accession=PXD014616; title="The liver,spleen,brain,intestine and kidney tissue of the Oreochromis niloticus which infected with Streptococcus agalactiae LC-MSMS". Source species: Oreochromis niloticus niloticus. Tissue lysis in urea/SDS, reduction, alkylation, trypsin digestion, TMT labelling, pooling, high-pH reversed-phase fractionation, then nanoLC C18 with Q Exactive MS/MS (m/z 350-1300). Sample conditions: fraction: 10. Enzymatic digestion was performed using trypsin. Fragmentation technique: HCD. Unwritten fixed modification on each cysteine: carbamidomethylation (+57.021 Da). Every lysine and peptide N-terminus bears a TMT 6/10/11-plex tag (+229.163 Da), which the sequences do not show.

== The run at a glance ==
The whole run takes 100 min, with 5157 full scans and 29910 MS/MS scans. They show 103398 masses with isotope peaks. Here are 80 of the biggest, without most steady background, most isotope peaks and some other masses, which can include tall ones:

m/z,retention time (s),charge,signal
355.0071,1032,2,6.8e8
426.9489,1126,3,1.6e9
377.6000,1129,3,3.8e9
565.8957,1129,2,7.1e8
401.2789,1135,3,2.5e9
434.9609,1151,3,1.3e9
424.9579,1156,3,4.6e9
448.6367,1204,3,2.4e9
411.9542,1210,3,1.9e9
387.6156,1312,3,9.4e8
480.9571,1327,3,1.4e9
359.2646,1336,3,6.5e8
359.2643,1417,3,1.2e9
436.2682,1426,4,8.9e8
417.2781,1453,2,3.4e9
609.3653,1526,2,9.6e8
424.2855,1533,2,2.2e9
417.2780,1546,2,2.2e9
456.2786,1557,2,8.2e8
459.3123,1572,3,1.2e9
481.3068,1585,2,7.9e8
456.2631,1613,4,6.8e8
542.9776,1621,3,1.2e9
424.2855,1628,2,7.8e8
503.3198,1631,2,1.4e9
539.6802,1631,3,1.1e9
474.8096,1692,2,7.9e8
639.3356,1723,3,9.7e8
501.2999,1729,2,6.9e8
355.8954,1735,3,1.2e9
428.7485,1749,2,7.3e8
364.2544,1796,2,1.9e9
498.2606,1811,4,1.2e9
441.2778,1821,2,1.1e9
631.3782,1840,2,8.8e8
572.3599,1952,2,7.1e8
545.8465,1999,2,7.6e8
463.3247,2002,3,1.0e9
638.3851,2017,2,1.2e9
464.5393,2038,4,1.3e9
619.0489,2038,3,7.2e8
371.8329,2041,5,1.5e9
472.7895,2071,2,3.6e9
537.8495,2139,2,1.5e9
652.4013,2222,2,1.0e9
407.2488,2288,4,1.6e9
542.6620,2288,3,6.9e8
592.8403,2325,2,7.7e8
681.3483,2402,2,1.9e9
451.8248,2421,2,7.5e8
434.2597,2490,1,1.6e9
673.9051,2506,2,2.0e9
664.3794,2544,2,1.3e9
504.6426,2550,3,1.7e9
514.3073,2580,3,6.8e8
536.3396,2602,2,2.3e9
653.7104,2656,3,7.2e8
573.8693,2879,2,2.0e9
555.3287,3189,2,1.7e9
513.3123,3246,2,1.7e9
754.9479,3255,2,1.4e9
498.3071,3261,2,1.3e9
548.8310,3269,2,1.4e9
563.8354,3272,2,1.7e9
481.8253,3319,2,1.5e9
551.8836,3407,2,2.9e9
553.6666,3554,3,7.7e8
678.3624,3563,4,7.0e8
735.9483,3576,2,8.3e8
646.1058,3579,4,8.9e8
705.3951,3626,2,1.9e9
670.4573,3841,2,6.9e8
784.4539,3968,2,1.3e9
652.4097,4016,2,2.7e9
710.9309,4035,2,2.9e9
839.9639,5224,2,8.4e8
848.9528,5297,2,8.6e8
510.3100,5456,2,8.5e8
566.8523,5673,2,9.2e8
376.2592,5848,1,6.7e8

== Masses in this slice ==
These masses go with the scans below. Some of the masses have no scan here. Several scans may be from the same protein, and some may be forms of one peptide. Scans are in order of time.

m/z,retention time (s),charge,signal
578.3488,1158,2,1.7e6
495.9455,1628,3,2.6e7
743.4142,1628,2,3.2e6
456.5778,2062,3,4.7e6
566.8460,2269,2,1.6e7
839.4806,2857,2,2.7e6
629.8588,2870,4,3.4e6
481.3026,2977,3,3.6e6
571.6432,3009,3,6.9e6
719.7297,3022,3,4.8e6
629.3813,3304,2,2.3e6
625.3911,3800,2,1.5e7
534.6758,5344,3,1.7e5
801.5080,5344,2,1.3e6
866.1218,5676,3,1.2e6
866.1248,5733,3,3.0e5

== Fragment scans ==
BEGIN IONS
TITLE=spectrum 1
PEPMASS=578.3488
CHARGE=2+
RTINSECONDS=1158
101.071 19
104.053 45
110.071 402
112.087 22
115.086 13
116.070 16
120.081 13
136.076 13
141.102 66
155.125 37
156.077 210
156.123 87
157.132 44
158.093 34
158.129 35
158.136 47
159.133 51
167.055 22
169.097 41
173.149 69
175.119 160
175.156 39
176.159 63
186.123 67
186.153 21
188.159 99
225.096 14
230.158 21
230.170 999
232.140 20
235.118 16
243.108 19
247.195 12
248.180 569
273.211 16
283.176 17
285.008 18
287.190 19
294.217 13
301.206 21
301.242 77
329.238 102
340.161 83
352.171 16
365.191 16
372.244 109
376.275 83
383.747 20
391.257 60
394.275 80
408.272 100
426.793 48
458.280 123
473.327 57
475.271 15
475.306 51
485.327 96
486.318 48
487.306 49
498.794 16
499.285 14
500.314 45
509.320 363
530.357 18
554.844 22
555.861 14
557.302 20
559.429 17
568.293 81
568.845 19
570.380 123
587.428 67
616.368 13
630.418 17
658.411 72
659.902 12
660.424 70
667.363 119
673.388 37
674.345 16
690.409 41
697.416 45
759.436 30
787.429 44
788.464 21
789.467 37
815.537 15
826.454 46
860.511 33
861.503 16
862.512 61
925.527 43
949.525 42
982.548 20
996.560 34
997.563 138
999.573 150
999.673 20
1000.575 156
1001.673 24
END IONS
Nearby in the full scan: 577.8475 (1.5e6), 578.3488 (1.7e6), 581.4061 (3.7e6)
Matches: none found

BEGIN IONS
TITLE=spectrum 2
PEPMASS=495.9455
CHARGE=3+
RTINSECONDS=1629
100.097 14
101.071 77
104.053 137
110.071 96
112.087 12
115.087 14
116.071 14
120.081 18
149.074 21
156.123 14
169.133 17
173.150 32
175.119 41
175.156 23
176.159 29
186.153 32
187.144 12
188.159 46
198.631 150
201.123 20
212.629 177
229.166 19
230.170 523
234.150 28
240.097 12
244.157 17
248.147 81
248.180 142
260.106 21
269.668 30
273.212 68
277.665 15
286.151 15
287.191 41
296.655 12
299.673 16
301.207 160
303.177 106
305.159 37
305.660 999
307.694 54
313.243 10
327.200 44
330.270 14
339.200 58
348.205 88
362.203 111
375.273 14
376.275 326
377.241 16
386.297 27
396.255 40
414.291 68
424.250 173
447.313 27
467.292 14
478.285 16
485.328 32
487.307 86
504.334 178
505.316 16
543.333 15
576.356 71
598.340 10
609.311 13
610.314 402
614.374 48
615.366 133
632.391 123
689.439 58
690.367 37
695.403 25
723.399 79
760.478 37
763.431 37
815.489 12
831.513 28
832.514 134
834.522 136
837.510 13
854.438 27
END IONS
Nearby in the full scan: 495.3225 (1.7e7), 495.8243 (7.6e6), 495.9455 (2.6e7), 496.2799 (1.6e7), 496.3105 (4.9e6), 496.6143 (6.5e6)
Matches: {"GHADLMQQK": 0.99}
Explained peaks: {"Imm-Q": 101.071, "Imm-M": 104.053, "Imm-H": 110.071, "b2²⁺": 212.629, "tag ion": 230.170, "y2-NH3²⁺": 244.157, "b3²⁺": 248.147, "internal MQ": 260.106, "b1": 287.191, "b4-H2O²⁺": 296.655, "b4²⁺": 305.660, "b5²⁺": 362.203, "y1": 376.275, "a2": 396.255, "b2": 424.250, "a3": 467.292, "y2-NH3": 487.307, "y2": 504.334, "b4": 610.314, "y3-NH3": 615.366, "y3": 632.391, "a5": 695.403, "b5": 723.399, "y4": 763.431, "b6": 854.438}

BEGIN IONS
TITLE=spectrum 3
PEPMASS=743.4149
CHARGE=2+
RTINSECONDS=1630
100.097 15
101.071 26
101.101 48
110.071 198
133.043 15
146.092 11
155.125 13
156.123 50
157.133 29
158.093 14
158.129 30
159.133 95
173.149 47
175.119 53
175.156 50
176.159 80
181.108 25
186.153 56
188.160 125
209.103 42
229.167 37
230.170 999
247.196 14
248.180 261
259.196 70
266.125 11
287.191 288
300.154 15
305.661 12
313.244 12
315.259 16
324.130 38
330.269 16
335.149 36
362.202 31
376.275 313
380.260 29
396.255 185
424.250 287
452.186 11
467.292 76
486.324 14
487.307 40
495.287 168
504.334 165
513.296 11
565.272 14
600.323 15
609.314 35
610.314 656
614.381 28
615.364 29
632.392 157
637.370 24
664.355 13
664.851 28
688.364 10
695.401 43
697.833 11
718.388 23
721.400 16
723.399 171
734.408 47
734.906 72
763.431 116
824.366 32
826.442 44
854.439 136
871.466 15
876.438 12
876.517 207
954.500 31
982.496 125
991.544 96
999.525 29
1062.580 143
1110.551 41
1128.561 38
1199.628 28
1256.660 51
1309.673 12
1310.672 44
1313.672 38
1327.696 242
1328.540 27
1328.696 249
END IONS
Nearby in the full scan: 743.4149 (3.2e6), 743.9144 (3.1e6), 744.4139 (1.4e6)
Same neutral mass as scan 2, in a different charge state and at about the same time. Shared peaks include that scan's b4²⁺, b5, b5²⁺, b6, y1, y2, y3 and y4.
Matches: {"GHADLMQQK": 0.99}
Explained peaks: {"Imm-Q": 101.071, "Imm-H": 110.071, "internal HA-CO": 181.108, "internal HA": 209.103, "tag ion": 230.170, "a1": 259.196, "b1": 287.191, "internal ADL": 300.154, "b4²⁺": 305.661, "internal HAD": 324.130, "b5²⁺": 362.202, "y1": 376.275, "a2": 396.255, "b2": 424.250, "a3": 467.292, "y2-H2O": 486.324, "y2-NH3": 487.307, "b3": 495.287, "y2": 504.334, "y8²⁺": 600.323, "b4": 610.314, "y3-H2O": 614.381, "y3-NH3": 615.364, "y3": 632.392, "a5": 695.401, "b5": 723.399, "precursor-H2O²⁺": 734.408, "precursor-NH3²⁺": 734.906, "y4": 763.431, "a6": 826.442, "b6": 854.439, "y5": 876.517, "a7": 954.500, "b7": 982.496, "y6": 991.544, "y7": 1062.580, "b8": 1110.551}

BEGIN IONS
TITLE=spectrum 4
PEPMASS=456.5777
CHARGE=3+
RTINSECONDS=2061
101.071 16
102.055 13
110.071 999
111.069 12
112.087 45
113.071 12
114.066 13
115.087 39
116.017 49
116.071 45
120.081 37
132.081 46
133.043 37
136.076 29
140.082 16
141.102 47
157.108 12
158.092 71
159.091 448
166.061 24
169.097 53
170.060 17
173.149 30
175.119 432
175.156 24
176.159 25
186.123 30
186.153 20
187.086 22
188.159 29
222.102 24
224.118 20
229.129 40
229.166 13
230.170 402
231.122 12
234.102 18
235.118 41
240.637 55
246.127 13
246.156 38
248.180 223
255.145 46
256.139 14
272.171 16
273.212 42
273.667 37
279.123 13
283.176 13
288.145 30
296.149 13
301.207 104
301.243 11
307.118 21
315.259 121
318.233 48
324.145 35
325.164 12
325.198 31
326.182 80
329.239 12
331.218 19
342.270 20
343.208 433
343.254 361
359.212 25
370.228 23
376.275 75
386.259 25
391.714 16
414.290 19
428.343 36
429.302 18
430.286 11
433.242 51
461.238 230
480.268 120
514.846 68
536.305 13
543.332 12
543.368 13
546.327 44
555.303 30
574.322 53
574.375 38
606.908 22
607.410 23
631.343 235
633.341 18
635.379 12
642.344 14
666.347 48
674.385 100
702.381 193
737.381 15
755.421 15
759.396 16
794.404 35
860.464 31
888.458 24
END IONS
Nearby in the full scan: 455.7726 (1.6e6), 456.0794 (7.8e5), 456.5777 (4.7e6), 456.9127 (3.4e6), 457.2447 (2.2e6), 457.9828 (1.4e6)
Matches: {"ACIGAWHPAR": 0.99}
Explained peaks: {"Imm-H": 110.071, "Imm-R-NH3": 112.087, "Imm-C(cam)": 133.043, "internal PA-CO": 141.102, "y1-H2O": 157.108, "y1-NH3": 158.092, "Imm-W": 159.091, "internal PA": 169.097, "y1": 175.119, "y2-NH3": 229.129, "tag ion": 230.170, "internal HP": 235.118, "y4²⁺": 240.637, "y2": 246.156, "a1": 273.212, "internal WH-CO": 296.149, "b1": 301.207, "internal WH": 324.145, "y5-NH3²⁺": 325.164, "y3-H2O": 325.198, "y3-NH3": 326.182, "y3": 343.208, "a2": 433.242, "b2": 461.238, "y4": 480.268, "a3": 546.327, "b3": 574.322, "b4": 631.343, "y5": 666.347, "a5": 674.385, "b5": 702.381, "y6": 737.381, "y7": 794.404, "a6": 860.464, "b6": 888.458}

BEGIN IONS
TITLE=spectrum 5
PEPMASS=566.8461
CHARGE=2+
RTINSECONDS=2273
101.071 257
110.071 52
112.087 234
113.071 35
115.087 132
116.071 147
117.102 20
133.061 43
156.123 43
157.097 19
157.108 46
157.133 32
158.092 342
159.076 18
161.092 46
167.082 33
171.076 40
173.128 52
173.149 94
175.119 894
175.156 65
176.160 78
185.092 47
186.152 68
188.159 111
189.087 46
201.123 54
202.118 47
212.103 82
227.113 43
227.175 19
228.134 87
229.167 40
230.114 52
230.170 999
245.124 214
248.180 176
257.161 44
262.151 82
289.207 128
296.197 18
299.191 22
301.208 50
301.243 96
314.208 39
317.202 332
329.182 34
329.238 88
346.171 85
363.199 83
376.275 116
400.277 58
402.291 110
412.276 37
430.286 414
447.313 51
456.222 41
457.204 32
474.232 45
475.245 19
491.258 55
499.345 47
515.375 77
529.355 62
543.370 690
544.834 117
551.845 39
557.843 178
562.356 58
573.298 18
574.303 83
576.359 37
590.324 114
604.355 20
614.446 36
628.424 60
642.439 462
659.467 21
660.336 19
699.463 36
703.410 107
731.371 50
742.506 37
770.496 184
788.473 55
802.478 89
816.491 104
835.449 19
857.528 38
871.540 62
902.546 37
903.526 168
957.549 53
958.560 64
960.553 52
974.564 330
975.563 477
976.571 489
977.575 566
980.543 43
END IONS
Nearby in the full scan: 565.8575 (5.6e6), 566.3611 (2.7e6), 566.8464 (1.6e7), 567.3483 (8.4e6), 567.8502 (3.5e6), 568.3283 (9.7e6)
Matches: {"SLLVQTSR": 0.99}
Explained peaks: {"Imm-Q": 101.071, "Imm-R-NH3": 112.087, "y1-H2O": 157.108, "y1-NH3": 158.092, "internal TS-CO": 161.092, "internal TS-H2O": 171.076, "y1": 175.119, "internal TS": 189.087, "internal QT-CO": 202.118, "internal QT-H2O": 212.103, "internal LL": 227.175, "internal VQ": 228.134, "internal QT": 230.114, "tag ion": 230.170, "y2-NH3": 245.124, "y2": 262.151, "a1": 289.207, "b1": 317.202, "internal VQT": 329.182, "y3-NH3": 346.171, "y3": 363.199, "a2": 402.291, "b2-H2O": 412.276, "b2": 430.286, "y4-NH3": 474.232, "y4": 491.258, "a3": 515.375, "b3": 543.370, "precursor-H2O²⁺": 557.843, "y5-NH3": 573.298, "y5": 590.324, "a4": 614.446, "b4": 642.439, "y6": 703.410, "a5": 742.506, "b5": 770.496, "y7": 816.491, "b6": 871.540}
Apparently also in the isolation window: VTVVATGVR (2+, m/z 565.86): b3 529.355, b4 628.424, b5 699.463, y8 802.478, b7 857.528

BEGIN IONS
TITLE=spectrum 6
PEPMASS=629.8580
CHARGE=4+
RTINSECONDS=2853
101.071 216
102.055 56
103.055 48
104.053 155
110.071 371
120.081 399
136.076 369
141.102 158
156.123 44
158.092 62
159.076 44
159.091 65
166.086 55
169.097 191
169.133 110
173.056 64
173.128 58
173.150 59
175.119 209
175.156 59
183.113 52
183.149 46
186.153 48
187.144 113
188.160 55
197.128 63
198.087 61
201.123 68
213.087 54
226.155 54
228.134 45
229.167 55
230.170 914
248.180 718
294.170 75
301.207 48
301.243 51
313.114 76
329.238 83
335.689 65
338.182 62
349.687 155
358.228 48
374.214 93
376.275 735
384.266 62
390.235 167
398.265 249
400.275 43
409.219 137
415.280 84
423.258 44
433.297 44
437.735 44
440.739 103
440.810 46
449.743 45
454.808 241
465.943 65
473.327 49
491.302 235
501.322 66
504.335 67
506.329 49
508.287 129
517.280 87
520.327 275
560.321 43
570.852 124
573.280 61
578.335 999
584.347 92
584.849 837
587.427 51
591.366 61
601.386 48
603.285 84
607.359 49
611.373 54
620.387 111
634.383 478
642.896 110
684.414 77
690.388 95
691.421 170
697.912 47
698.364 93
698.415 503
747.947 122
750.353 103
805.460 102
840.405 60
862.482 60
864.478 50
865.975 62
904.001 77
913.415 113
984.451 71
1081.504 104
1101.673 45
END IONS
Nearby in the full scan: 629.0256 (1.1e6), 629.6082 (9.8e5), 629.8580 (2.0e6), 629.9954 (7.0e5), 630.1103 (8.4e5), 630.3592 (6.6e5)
Matches: {"KAHLMEVQVN(+0.98)GGTISDK picked at isotope +1": 0.90}
Explained peaks: {"Imm-Q": 101.071, "Imm-E": 102.055, "Imm-M": 104.053, "Imm-H": 110.071, "internal GT": 159.076, "internal N(+0.98)G": 173.056, "internal IS-CO": 173.128, "internal IS-H2O": 183.113, "internal IS": 201.123, "internal VQ": 228.134, "tag ion": 230.170, "y1": 376.275, "b6³⁺": 390.235, "b3²⁺": 398.265, "b7³⁺": 423.258, "b4²⁺": 454.808, "b8³⁺": 465.943, "y2": 491.302, "b5²⁺": 520.327, "y3-H2O": 560.321, "y3": 578.335, "b6²⁺": 584.849, "b1": 587.427, "b7²⁺": 634.383, "y4": 691.421, "b8²⁺": 698.415, "b9²⁺": 747.947, "b10²⁺": 805.460, "b12²⁺": 862.482, "b13-H2O²⁺": 904.001}

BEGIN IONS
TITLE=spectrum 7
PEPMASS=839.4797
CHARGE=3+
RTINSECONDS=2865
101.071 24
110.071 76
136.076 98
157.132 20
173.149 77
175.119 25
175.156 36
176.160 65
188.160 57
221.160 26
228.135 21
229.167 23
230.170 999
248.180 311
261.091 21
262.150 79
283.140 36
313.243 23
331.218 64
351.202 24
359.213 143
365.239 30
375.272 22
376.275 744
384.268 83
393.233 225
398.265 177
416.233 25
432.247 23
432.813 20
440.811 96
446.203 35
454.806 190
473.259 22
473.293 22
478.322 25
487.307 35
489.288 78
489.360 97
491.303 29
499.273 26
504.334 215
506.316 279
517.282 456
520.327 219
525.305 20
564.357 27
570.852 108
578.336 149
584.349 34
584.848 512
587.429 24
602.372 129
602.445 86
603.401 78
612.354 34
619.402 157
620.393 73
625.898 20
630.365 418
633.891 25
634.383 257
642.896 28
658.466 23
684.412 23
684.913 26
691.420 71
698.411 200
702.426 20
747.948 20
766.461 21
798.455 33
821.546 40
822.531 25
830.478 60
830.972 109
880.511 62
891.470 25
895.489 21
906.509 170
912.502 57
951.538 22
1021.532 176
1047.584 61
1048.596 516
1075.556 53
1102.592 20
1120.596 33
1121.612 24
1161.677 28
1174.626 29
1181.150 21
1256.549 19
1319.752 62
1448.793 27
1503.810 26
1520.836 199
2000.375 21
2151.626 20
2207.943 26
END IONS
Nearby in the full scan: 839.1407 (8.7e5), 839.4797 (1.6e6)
Matches: {"KAHLMEVQVN(+0.98)GGTISDK picked at isotope +1": 0.90}
Explained peaks: {"Imm-Q": 101.071, "Imm-H": 110.071, "tag ion": 230.170, "y1": 376.275, "b3²⁺": 398.265, "b4²⁺": 454.806, "y2-H2O": 473.293, "y2": 491.303, "b5²⁺": 520.327, "y3": 578.336, "b6²⁺": 584.848, "b1": 587.429, "b7²⁺": 634.383, "b2": 658.466, "y4": 691.420, "b8²⁺": 698.411, "b9²⁺": 747.948, "y7": 906.509, "y8": 1021.532, "y9-H2O": 1102.592, "y9": 1120.596}

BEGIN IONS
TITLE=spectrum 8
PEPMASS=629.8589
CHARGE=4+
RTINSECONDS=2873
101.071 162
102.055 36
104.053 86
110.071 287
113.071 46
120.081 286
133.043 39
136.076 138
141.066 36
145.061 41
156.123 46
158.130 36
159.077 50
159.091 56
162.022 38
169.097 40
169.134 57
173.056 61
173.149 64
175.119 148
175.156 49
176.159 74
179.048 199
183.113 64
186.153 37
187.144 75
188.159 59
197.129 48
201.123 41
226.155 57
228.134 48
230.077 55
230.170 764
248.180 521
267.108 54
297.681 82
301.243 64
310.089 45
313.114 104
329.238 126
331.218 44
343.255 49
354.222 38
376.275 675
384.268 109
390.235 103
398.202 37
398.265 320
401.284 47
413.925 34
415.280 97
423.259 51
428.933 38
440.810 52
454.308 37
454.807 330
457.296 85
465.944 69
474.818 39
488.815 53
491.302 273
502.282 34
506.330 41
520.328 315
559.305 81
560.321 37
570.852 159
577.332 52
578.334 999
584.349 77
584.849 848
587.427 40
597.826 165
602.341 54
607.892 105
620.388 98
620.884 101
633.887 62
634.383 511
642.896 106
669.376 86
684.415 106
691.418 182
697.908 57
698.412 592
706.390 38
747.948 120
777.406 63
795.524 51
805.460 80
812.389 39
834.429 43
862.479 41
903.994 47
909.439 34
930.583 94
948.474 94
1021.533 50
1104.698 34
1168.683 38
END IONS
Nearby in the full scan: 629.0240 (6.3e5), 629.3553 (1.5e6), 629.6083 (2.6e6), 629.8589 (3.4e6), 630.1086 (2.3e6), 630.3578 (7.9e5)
Matches: {"KAHLMEVQVN(+0.98)GGTISDK picked at isotope +1": 0.90}
Explained peaks: {"Imm-Q": 101.071, "Imm-E": 102.055, "Imm-M": 104.053, "Imm-H": 110.071, "internal GT-H2O": 141.066, "internal N(+0.98)G-CO": 145.061, "internal GT": 159.077, "internal N(+0.98)G": 173.056, "internal IS-H2O": 183.113, "internal IS": 201.123, "internal VQ": 228.134, "internal N(+0.98)GG": 230.077, "tag ion": 230.170, "y1": 376.275, "b6³⁺": 390.235, "b3²⁺": 398.265, "b7³⁺": 423.259, "b4²⁺": 454.807, "b8³⁺": 465.944, "y2": 491.302, "b5²⁺": 520.328, "y3-H2O": 560.321, "y3": 578.334, "b6²⁺": 584.849, "b1": 587.427, "b7²⁺": 634.383, "y4": 691.418, "b8²⁺": 698.412, "b9²⁺": 747.948, "b3": 795.524, "b10²⁺": 805.460, "b12²⁺": 862.479, "b13-H2O²⁺": 903.994, "y8": 1021.533, "b6": 1168.683}

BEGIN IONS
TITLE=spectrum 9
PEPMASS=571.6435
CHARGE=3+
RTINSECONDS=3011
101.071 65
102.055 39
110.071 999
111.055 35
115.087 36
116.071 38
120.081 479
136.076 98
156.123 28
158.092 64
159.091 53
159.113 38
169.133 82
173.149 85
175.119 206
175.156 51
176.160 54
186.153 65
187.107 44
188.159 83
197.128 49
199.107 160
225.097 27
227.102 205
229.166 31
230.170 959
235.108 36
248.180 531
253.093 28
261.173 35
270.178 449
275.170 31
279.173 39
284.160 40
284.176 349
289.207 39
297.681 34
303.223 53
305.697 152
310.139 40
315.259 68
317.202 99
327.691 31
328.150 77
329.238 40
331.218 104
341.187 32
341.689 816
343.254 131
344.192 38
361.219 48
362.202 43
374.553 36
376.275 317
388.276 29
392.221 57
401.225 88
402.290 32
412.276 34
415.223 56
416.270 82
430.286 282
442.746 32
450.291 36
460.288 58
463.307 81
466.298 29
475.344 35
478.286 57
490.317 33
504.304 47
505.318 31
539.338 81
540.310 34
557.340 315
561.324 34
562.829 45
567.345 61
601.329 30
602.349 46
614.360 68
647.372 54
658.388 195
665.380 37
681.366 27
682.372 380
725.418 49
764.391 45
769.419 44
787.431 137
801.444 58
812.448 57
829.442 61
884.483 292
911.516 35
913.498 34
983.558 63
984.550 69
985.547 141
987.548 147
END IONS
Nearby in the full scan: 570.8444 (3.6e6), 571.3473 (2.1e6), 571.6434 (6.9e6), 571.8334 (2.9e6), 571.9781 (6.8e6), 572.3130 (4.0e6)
Matches: {"LSHDFPETPVSVR": 0.99}
Explained peaks: {"Imm-E": 102.055, "Imm-H": 110.071, "Imm-F": 120.081, "y1-NH3": 158.092, "internal VS-CO": 159.113, "internal PV-CO": 169.133, "y1": 175.119, "internal VS": 187.107, "internal PV": 197.128, "internal TP": 199.107, "internal SH": 225.097, "internal PE": 227.102, "tag ion": 230.170, "internal HD": 253.093, "b3-H2O²⁺": 275.170, "y5²⁺": 279.173, "internal PVS": 284.160, "b3²⁺": 284.176, "internal PET-H2O": 310.139, "a1": 315.259, "internal PET": 328.150, "b4²⁺": 341.689, "b1": 343.254, "y3-NH3": 344.192, "y3": 361.219, "a2": 402.290, "b2-H2O": 412.276, "b5²⁺": 415.223, "b2": 430.286, "y8²⁺": 442.746, "y4": 460.288, "y5-NH3": 540.310, "y5": 557.340, "b3": 567.345, "y6": 658.388, "b4": 682.372, "y7-H2O": 769.419, "y7": 787.431, "a5": 801.444, "b5": 829.442, "y8": 884.483}

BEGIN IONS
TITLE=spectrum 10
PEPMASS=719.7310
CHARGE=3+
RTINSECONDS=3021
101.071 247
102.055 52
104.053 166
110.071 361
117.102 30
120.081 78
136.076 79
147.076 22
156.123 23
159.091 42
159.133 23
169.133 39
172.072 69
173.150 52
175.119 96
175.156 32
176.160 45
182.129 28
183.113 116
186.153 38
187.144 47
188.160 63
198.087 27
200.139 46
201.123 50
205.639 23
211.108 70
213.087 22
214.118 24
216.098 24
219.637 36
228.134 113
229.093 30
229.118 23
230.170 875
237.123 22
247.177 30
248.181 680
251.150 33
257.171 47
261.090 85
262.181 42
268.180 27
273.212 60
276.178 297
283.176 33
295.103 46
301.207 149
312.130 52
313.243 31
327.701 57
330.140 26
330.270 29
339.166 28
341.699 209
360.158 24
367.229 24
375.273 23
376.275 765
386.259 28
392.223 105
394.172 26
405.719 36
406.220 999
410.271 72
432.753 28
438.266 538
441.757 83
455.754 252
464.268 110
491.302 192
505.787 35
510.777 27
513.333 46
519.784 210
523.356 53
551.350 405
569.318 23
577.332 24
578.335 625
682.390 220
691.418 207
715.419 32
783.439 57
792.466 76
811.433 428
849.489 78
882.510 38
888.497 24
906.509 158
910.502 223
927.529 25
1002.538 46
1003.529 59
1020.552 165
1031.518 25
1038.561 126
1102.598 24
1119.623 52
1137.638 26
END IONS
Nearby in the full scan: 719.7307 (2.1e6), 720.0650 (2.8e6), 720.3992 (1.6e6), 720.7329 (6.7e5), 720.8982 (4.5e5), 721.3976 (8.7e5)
Matches: {"AHLMEVQVNGGTISDK": 0.99}
Explained peaks: {"Imm-Q": 101.071, "Imm-E": 102.055, "Imm-M": 104.053, "Imm-H": 110.071, "internal NG": 172.072, "internal IS-H2O": 183.113, "internal GGT-H2O": 198.087, "internal VQ-CO": 200.139, "internal IS": 201.123, "internal EV-H2O": 211.108, "internal VN": 214.118, "internal GGT": 216.098, "b2²⁺": 219.637, "internal VQ": 228.134, "internal NGG": 229.093, "internal EV": 229.118, "tag ion": 230.170, "internal HL": 251.150, "internal ME": 261.090, "a1": 273.212, "b3²⁺": 276.178, "b1": 301.207, "internal NGGT": 330.140, "b4²⁺": 341.699, "internal MEV": 360.158, "y1": 376.275, "b5²⁺": 406.220, "a2": 410.271, "b2": 438.266, "b6²⁺": 455.754, "y2": 491.302, "y8²⁺": 510.777, "b7²⁺": 519.784, "a3": 523.356, "b3": 551.350, "b8²⁺": 569.318, "y3": 578.335, "b4": 682.390, "y4": 691.418, "a5": 783.439, "y5": 792.466, "b5": 811.433, "y6": 849.489, "a6": 882.510, "y7-H2O": 888.497, "y7": 906.509, "b6": 910.502, "y8-H2O": 1002.538, "y8-NH3": 1003.529, "y8": 1020.552, "b7": 1038.561, "y9-NH3": 1102.598, "y9": 1119.623, "b8": 1137.638}

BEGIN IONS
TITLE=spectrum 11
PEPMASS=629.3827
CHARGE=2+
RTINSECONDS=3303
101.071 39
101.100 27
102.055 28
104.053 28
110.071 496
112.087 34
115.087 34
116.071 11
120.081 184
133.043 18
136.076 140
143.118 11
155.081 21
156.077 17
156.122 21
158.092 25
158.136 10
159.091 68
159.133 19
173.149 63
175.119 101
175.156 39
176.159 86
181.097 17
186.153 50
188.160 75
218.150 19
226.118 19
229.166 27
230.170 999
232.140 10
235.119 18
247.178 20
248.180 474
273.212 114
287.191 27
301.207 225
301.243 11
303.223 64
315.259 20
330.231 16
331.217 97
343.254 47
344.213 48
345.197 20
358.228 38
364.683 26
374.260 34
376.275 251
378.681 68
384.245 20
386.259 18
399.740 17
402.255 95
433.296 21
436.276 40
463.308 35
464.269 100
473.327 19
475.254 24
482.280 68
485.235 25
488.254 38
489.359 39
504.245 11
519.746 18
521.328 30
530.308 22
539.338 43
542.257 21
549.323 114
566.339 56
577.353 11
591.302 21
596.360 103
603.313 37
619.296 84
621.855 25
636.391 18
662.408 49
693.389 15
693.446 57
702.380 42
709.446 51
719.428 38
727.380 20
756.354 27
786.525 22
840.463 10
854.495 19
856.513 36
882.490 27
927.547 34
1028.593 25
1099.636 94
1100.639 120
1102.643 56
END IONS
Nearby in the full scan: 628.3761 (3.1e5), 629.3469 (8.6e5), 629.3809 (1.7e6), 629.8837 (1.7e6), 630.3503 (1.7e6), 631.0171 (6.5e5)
Matches: {"TAFLGYK": 0.99}
Explained peaks: {"Imm-F": 120.081, "Imm-Y": 136.076, "tag ion": 230.170, "a1": 303.223, "b1": 331.217, "a2": 374.260, "y1": 376.275, "b2-H2O": 384.245, "b2": 402.255, "a3": 521.328, "y2": 539.338, "b3": 549.323, "y3": 596.360, "b4": 662.408, "y4": 709.446, "b5": 719.428, "a6": 854.495, "y5": 856.513, "b6": 882.490, "y6": 927.547}

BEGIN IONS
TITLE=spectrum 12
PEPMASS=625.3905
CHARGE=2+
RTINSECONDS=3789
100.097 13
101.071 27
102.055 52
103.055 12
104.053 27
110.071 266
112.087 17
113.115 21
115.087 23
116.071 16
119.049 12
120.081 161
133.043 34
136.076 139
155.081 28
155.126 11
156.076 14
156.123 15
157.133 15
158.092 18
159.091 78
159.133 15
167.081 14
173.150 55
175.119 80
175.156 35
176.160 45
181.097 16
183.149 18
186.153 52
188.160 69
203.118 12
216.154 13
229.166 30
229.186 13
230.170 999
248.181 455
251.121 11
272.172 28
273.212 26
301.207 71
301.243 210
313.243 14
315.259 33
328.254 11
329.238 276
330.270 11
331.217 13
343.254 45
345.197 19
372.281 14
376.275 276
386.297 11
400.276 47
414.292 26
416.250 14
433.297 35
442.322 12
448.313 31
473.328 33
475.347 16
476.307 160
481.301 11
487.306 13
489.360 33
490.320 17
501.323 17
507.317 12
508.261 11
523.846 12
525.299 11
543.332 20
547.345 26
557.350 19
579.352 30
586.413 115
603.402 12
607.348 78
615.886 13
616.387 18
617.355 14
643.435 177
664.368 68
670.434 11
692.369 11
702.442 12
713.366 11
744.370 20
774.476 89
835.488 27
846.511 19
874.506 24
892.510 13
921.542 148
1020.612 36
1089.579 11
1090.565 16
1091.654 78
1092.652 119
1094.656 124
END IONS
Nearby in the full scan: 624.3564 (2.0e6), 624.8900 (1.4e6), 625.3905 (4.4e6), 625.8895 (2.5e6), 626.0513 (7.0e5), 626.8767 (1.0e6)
Matches: {"VFMGPLK": 0.99}
Explained peaks: {"Imm-M": 104.053, "Imm-F": 120.081, "tag ion": 230.170, "a1": 301.243, "b1": 329.238, "y1": 376.275, "a2": 448.313, "b2": 476.307, "y2": 489.360, "a3": 579.352, "y3": 586.413, "b3": 607.348, "precursor-H2O²⁺": 616.387, "y4": 643.435, "b4": 664.368, "y5": 774.476, "a6": 846.511, "b6": 874.506, "y6": 921.542}

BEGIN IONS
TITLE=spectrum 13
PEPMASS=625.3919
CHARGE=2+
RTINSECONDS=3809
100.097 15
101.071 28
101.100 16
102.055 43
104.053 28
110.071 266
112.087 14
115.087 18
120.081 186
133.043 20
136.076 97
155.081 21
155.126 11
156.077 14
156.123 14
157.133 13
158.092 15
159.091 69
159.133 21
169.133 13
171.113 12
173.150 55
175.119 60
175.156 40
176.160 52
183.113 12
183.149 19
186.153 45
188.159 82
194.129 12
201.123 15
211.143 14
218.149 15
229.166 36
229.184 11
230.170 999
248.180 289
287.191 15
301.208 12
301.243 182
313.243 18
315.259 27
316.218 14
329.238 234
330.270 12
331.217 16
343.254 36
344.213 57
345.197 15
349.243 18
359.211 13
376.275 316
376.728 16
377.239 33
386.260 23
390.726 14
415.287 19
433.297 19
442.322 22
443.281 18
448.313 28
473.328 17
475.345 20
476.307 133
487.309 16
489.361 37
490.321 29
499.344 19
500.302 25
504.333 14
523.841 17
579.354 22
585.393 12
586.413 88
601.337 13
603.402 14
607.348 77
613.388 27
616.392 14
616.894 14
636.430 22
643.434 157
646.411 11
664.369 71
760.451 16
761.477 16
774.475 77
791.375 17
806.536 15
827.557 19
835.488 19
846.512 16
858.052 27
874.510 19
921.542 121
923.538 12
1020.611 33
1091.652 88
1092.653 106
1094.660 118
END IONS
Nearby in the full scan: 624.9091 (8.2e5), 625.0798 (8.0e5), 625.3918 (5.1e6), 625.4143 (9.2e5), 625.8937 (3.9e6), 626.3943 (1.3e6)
Same precursor as scan 12 and at about the same time. Recurring here: scan 12's b4, b6, y1, y2, y3, y4, y5 and y6.
Matches: {"VFMGPLK": 0.99}
Explained peaks: {"Imm-M": 104.053, "Imm-F": 120.081, "tag ion": 230.170, "a1": 301.243, "b1": 329.238, "y1": 376.275, "a2": 448.313, "b2": 476.307, "y2": 489.361, "a3": 579.354, "y3": 586.413, "b3": 607.348, "precursor-H2O²⁺": 616.392, "precursor-H2O²⁺ 13C": 616.894, "y4": 643.434, "b4": 664.369, "y5": 774.475, "a6": 846.512, "b6": 874.510, "y6": 921.542}

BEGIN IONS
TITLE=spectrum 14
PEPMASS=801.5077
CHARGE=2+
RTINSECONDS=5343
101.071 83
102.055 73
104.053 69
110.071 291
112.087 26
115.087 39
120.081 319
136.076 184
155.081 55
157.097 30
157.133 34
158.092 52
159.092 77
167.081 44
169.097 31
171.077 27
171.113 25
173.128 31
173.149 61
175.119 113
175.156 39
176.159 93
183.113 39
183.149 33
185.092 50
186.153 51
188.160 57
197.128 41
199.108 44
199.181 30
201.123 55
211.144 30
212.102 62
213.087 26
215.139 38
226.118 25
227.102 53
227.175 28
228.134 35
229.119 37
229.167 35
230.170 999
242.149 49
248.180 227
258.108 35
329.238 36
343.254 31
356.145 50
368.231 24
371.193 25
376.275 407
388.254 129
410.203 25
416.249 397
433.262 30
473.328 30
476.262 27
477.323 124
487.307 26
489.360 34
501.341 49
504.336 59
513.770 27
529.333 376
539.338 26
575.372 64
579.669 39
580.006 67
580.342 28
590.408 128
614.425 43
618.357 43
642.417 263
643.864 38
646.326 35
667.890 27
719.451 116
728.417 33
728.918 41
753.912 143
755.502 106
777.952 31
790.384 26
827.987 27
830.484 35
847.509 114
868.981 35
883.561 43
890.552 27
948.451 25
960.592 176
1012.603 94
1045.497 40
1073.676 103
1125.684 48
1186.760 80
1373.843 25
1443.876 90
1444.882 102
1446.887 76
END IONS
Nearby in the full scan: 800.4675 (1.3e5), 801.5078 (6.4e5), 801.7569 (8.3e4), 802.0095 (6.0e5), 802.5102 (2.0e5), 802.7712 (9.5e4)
Matches: {"WLILQELTK": 0.99}
Explained peaks: {"Imm-Q": 101.071, "Imm-E": 102.055, "Imm-W": 159.092, "tag ion": 230.170, "internal LQE": 371.193, "y1": 376.275, "a1": 388.254, "b1": 416.249, "y2": 477.323, "a2": 501.341, "b2": 529.333, "y3": 590.408, "a3": 614.425, "b3": 642.417, "y4": 719.451, "b4": 755.502, "y5-NH3": 830.484, "y5": 847.509, "b5": 883.561, "y6": 960.592, "b6": 1012.603, "y7": 1073.676, "b7": 1125.684, "y8": 1186.760}

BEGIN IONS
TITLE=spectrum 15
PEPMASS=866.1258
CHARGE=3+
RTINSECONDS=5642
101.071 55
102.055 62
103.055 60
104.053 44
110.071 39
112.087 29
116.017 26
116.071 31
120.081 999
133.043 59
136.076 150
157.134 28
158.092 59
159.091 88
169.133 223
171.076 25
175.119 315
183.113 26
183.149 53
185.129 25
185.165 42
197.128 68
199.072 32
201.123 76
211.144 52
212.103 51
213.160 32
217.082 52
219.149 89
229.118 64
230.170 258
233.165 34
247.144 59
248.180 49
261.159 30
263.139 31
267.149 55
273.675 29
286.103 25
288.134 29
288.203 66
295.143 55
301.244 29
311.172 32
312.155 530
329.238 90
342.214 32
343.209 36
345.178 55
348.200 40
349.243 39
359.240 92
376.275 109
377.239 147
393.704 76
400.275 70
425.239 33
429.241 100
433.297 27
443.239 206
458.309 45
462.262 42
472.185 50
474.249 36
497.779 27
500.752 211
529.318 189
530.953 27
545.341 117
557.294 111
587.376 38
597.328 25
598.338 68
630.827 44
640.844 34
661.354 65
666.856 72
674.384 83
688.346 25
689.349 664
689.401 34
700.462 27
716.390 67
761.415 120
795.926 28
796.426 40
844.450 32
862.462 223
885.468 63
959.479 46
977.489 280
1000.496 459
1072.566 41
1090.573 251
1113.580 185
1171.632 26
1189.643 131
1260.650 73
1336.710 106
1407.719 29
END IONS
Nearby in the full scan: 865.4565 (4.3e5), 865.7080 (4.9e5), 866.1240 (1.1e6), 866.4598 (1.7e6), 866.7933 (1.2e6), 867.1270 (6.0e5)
Matches: {"VAECPVDLFFVLDTSESVALR": 0.99}
Explained peaks: {"Imm-E": 102.055, "Imm-R-NH3": 112.087, "Imm-F": 120.081, "Imm-C(cam)": 133.043, "internal AL-CO": 157.134, "y1-NH3": 158.092, "internal PV-CO": 169.133, "y1": 175.119, "internal AL": 185.129, "internal VL-CO": 185.165, "internal PV": 197.128, "internal DT-H2O": 199.072, "internal DL-CO": 201.123, "internal VL": 213.160, "internal DT": 217.082, "internal FV-CO": 219.149, "internal DL": 229.118, "tag ion": 230.170, "internal LF-CO": 233.165, "internal FV": 247.144, "internal LF": 261.159, "internal FF-CO": 267.149, "y2": 288.203, "internal FF": 295.143, "a1": 301.244, "internal PVD": 312.155, "b1": 329.238, "y3-NH3": 342.214, "y3": 359.240, "b2": 400.275, "internal PVDL": 425.239, "y4": 458.309, "internal CPVD": 472.185, "b3": 529.318, "y5": 545.341, "a4": 661.354, "y6": 674.384, "b4": 689.349, "y7": 761.415, "y8-H2O": 844.450, "y8": 862.462, "b6": 885.468, "y9-H2O": 959.479, "y9": 977.489, "b7": 1000.496, "y10-H2O": 1072.566, "y10": 1090.573, "b8": 1113.580, "y11-H2O": 1171.632, "y11": 1189.643, "b9": 1260.650, "y12": 1336.710, "b10": 1407.719}

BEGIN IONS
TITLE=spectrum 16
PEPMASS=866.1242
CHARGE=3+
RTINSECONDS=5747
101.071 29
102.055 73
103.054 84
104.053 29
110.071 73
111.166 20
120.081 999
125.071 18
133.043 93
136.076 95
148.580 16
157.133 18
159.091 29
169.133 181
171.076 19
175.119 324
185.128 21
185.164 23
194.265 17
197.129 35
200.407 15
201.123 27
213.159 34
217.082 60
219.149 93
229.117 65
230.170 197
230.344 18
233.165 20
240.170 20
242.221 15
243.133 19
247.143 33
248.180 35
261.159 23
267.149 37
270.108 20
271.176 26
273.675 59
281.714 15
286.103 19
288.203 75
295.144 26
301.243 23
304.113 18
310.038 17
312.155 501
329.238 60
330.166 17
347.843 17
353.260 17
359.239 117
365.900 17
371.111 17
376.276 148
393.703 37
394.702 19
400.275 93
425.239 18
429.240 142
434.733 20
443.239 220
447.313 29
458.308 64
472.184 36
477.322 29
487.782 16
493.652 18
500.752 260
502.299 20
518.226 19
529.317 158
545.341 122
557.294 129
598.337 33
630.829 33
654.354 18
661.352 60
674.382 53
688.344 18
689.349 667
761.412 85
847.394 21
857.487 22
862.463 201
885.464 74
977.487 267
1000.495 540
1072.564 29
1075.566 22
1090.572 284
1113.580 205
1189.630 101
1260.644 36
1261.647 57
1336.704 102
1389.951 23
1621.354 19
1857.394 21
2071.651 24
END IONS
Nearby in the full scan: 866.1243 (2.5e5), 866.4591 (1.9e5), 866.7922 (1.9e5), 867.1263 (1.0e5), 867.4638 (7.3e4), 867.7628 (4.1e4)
The same precursor as scan 15, but 2 min later. Shared peaks include scan 15's y5, y6, y7, y8, y9, y10, y11 and y12.
Matches: {"VAECPVDLFFVLDTSESVALR": 0.99}
Explained peaks: {"Imm-E": 102.055, "Imm-F": 120.081, "Imm-C(cam)": 133.043, "internal AL-CO": 157.133, "internal PV-CO": 169.133, "y1": 175.119, "internal AL": 185.128, "internal VL-CO": 185.164, "internal PV": 197.129, "internal DL-CO": 201.123, "internal VL": 213.159, "internal DT": 217.082, "internal FV-CO": 219.149, "internal DL": 229.117, "tag ion": 230.170, "internal LF-CO": 233.165, "internal FV": 247.143, "internal LF": 261.159, "internal FF-CO": 267.149, "y2-NH3": 271.176, "internal DTS-H2O": 286.103, "y2": 288.203, "internal FF": 295.144, "a1": 301.243, "internal DTS": 304.113, "internal PVD": 312.155, "b1": 329.238, "internal LDT": 330.166, "y3": 359.239, "b2": 400.275, "internal PVDL": 425.239, "y4": 458.308, "internal CPVD": 472.184, "b3": 529.317, "y5": 545.341, "a4": 661.352, "y6": 674.382, "b4": 689.349, "y7": 761.412, "y8": 862.463, "b6": 885.464, "y9": 977.487, "b7": 1000.495, "y10-H2O": 1072.564, "y10": 1090.572, "b8": 1113.580, "y11": 1189.630, "b9": 1260.644, "y12": 1336.704}

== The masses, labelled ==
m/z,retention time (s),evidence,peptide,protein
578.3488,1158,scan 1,unknown,-
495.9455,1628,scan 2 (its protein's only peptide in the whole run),GHADLMQQK,bhmt (rests on one peptide)
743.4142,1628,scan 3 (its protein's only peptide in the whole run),GHADLMQQK,bhmt (rests on one peptide)
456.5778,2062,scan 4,ACIGAWHPAR,RPL3
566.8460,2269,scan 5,SLLVQTSR,RPL3
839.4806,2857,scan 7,KAHLMEVQVN(+0.98)GGTISDK picked at isotope +1,RPL3
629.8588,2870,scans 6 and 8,KAHLMEVQVN(+0.98)GGTISDK picked at isotope +1,RPL3
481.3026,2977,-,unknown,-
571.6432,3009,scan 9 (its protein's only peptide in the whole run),LSHDFPETPVSVR,DAPL1 (rests on one peptide)
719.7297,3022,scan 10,AHLMEVQVNGGTISDK,RPL3
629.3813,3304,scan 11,TAFLGYK,RPL3
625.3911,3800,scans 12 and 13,VFMGPLK,RPL3
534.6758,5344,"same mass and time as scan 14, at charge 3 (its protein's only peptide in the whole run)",WLILQELTK,ND2 (rests on one peptide)
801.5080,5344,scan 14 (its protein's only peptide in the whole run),WLILQELTK,ND2 (rests on one peptide)
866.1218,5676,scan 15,VAECPVDLFFVLDTSESVALR,COL6A1
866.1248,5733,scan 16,VAECPVDLFFVLDTSESVALR,COL6A1

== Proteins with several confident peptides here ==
- Scans 4, 5, 6, 7, 8, 10, 11, 12 and 13: 6 peptides of Large ribosomal subunit protein uL3 (RPL3, A0A669EXP8). These scans cover residues 44-50, 177-193, 252-261, 350-357 and 387-393 of its 470 residues.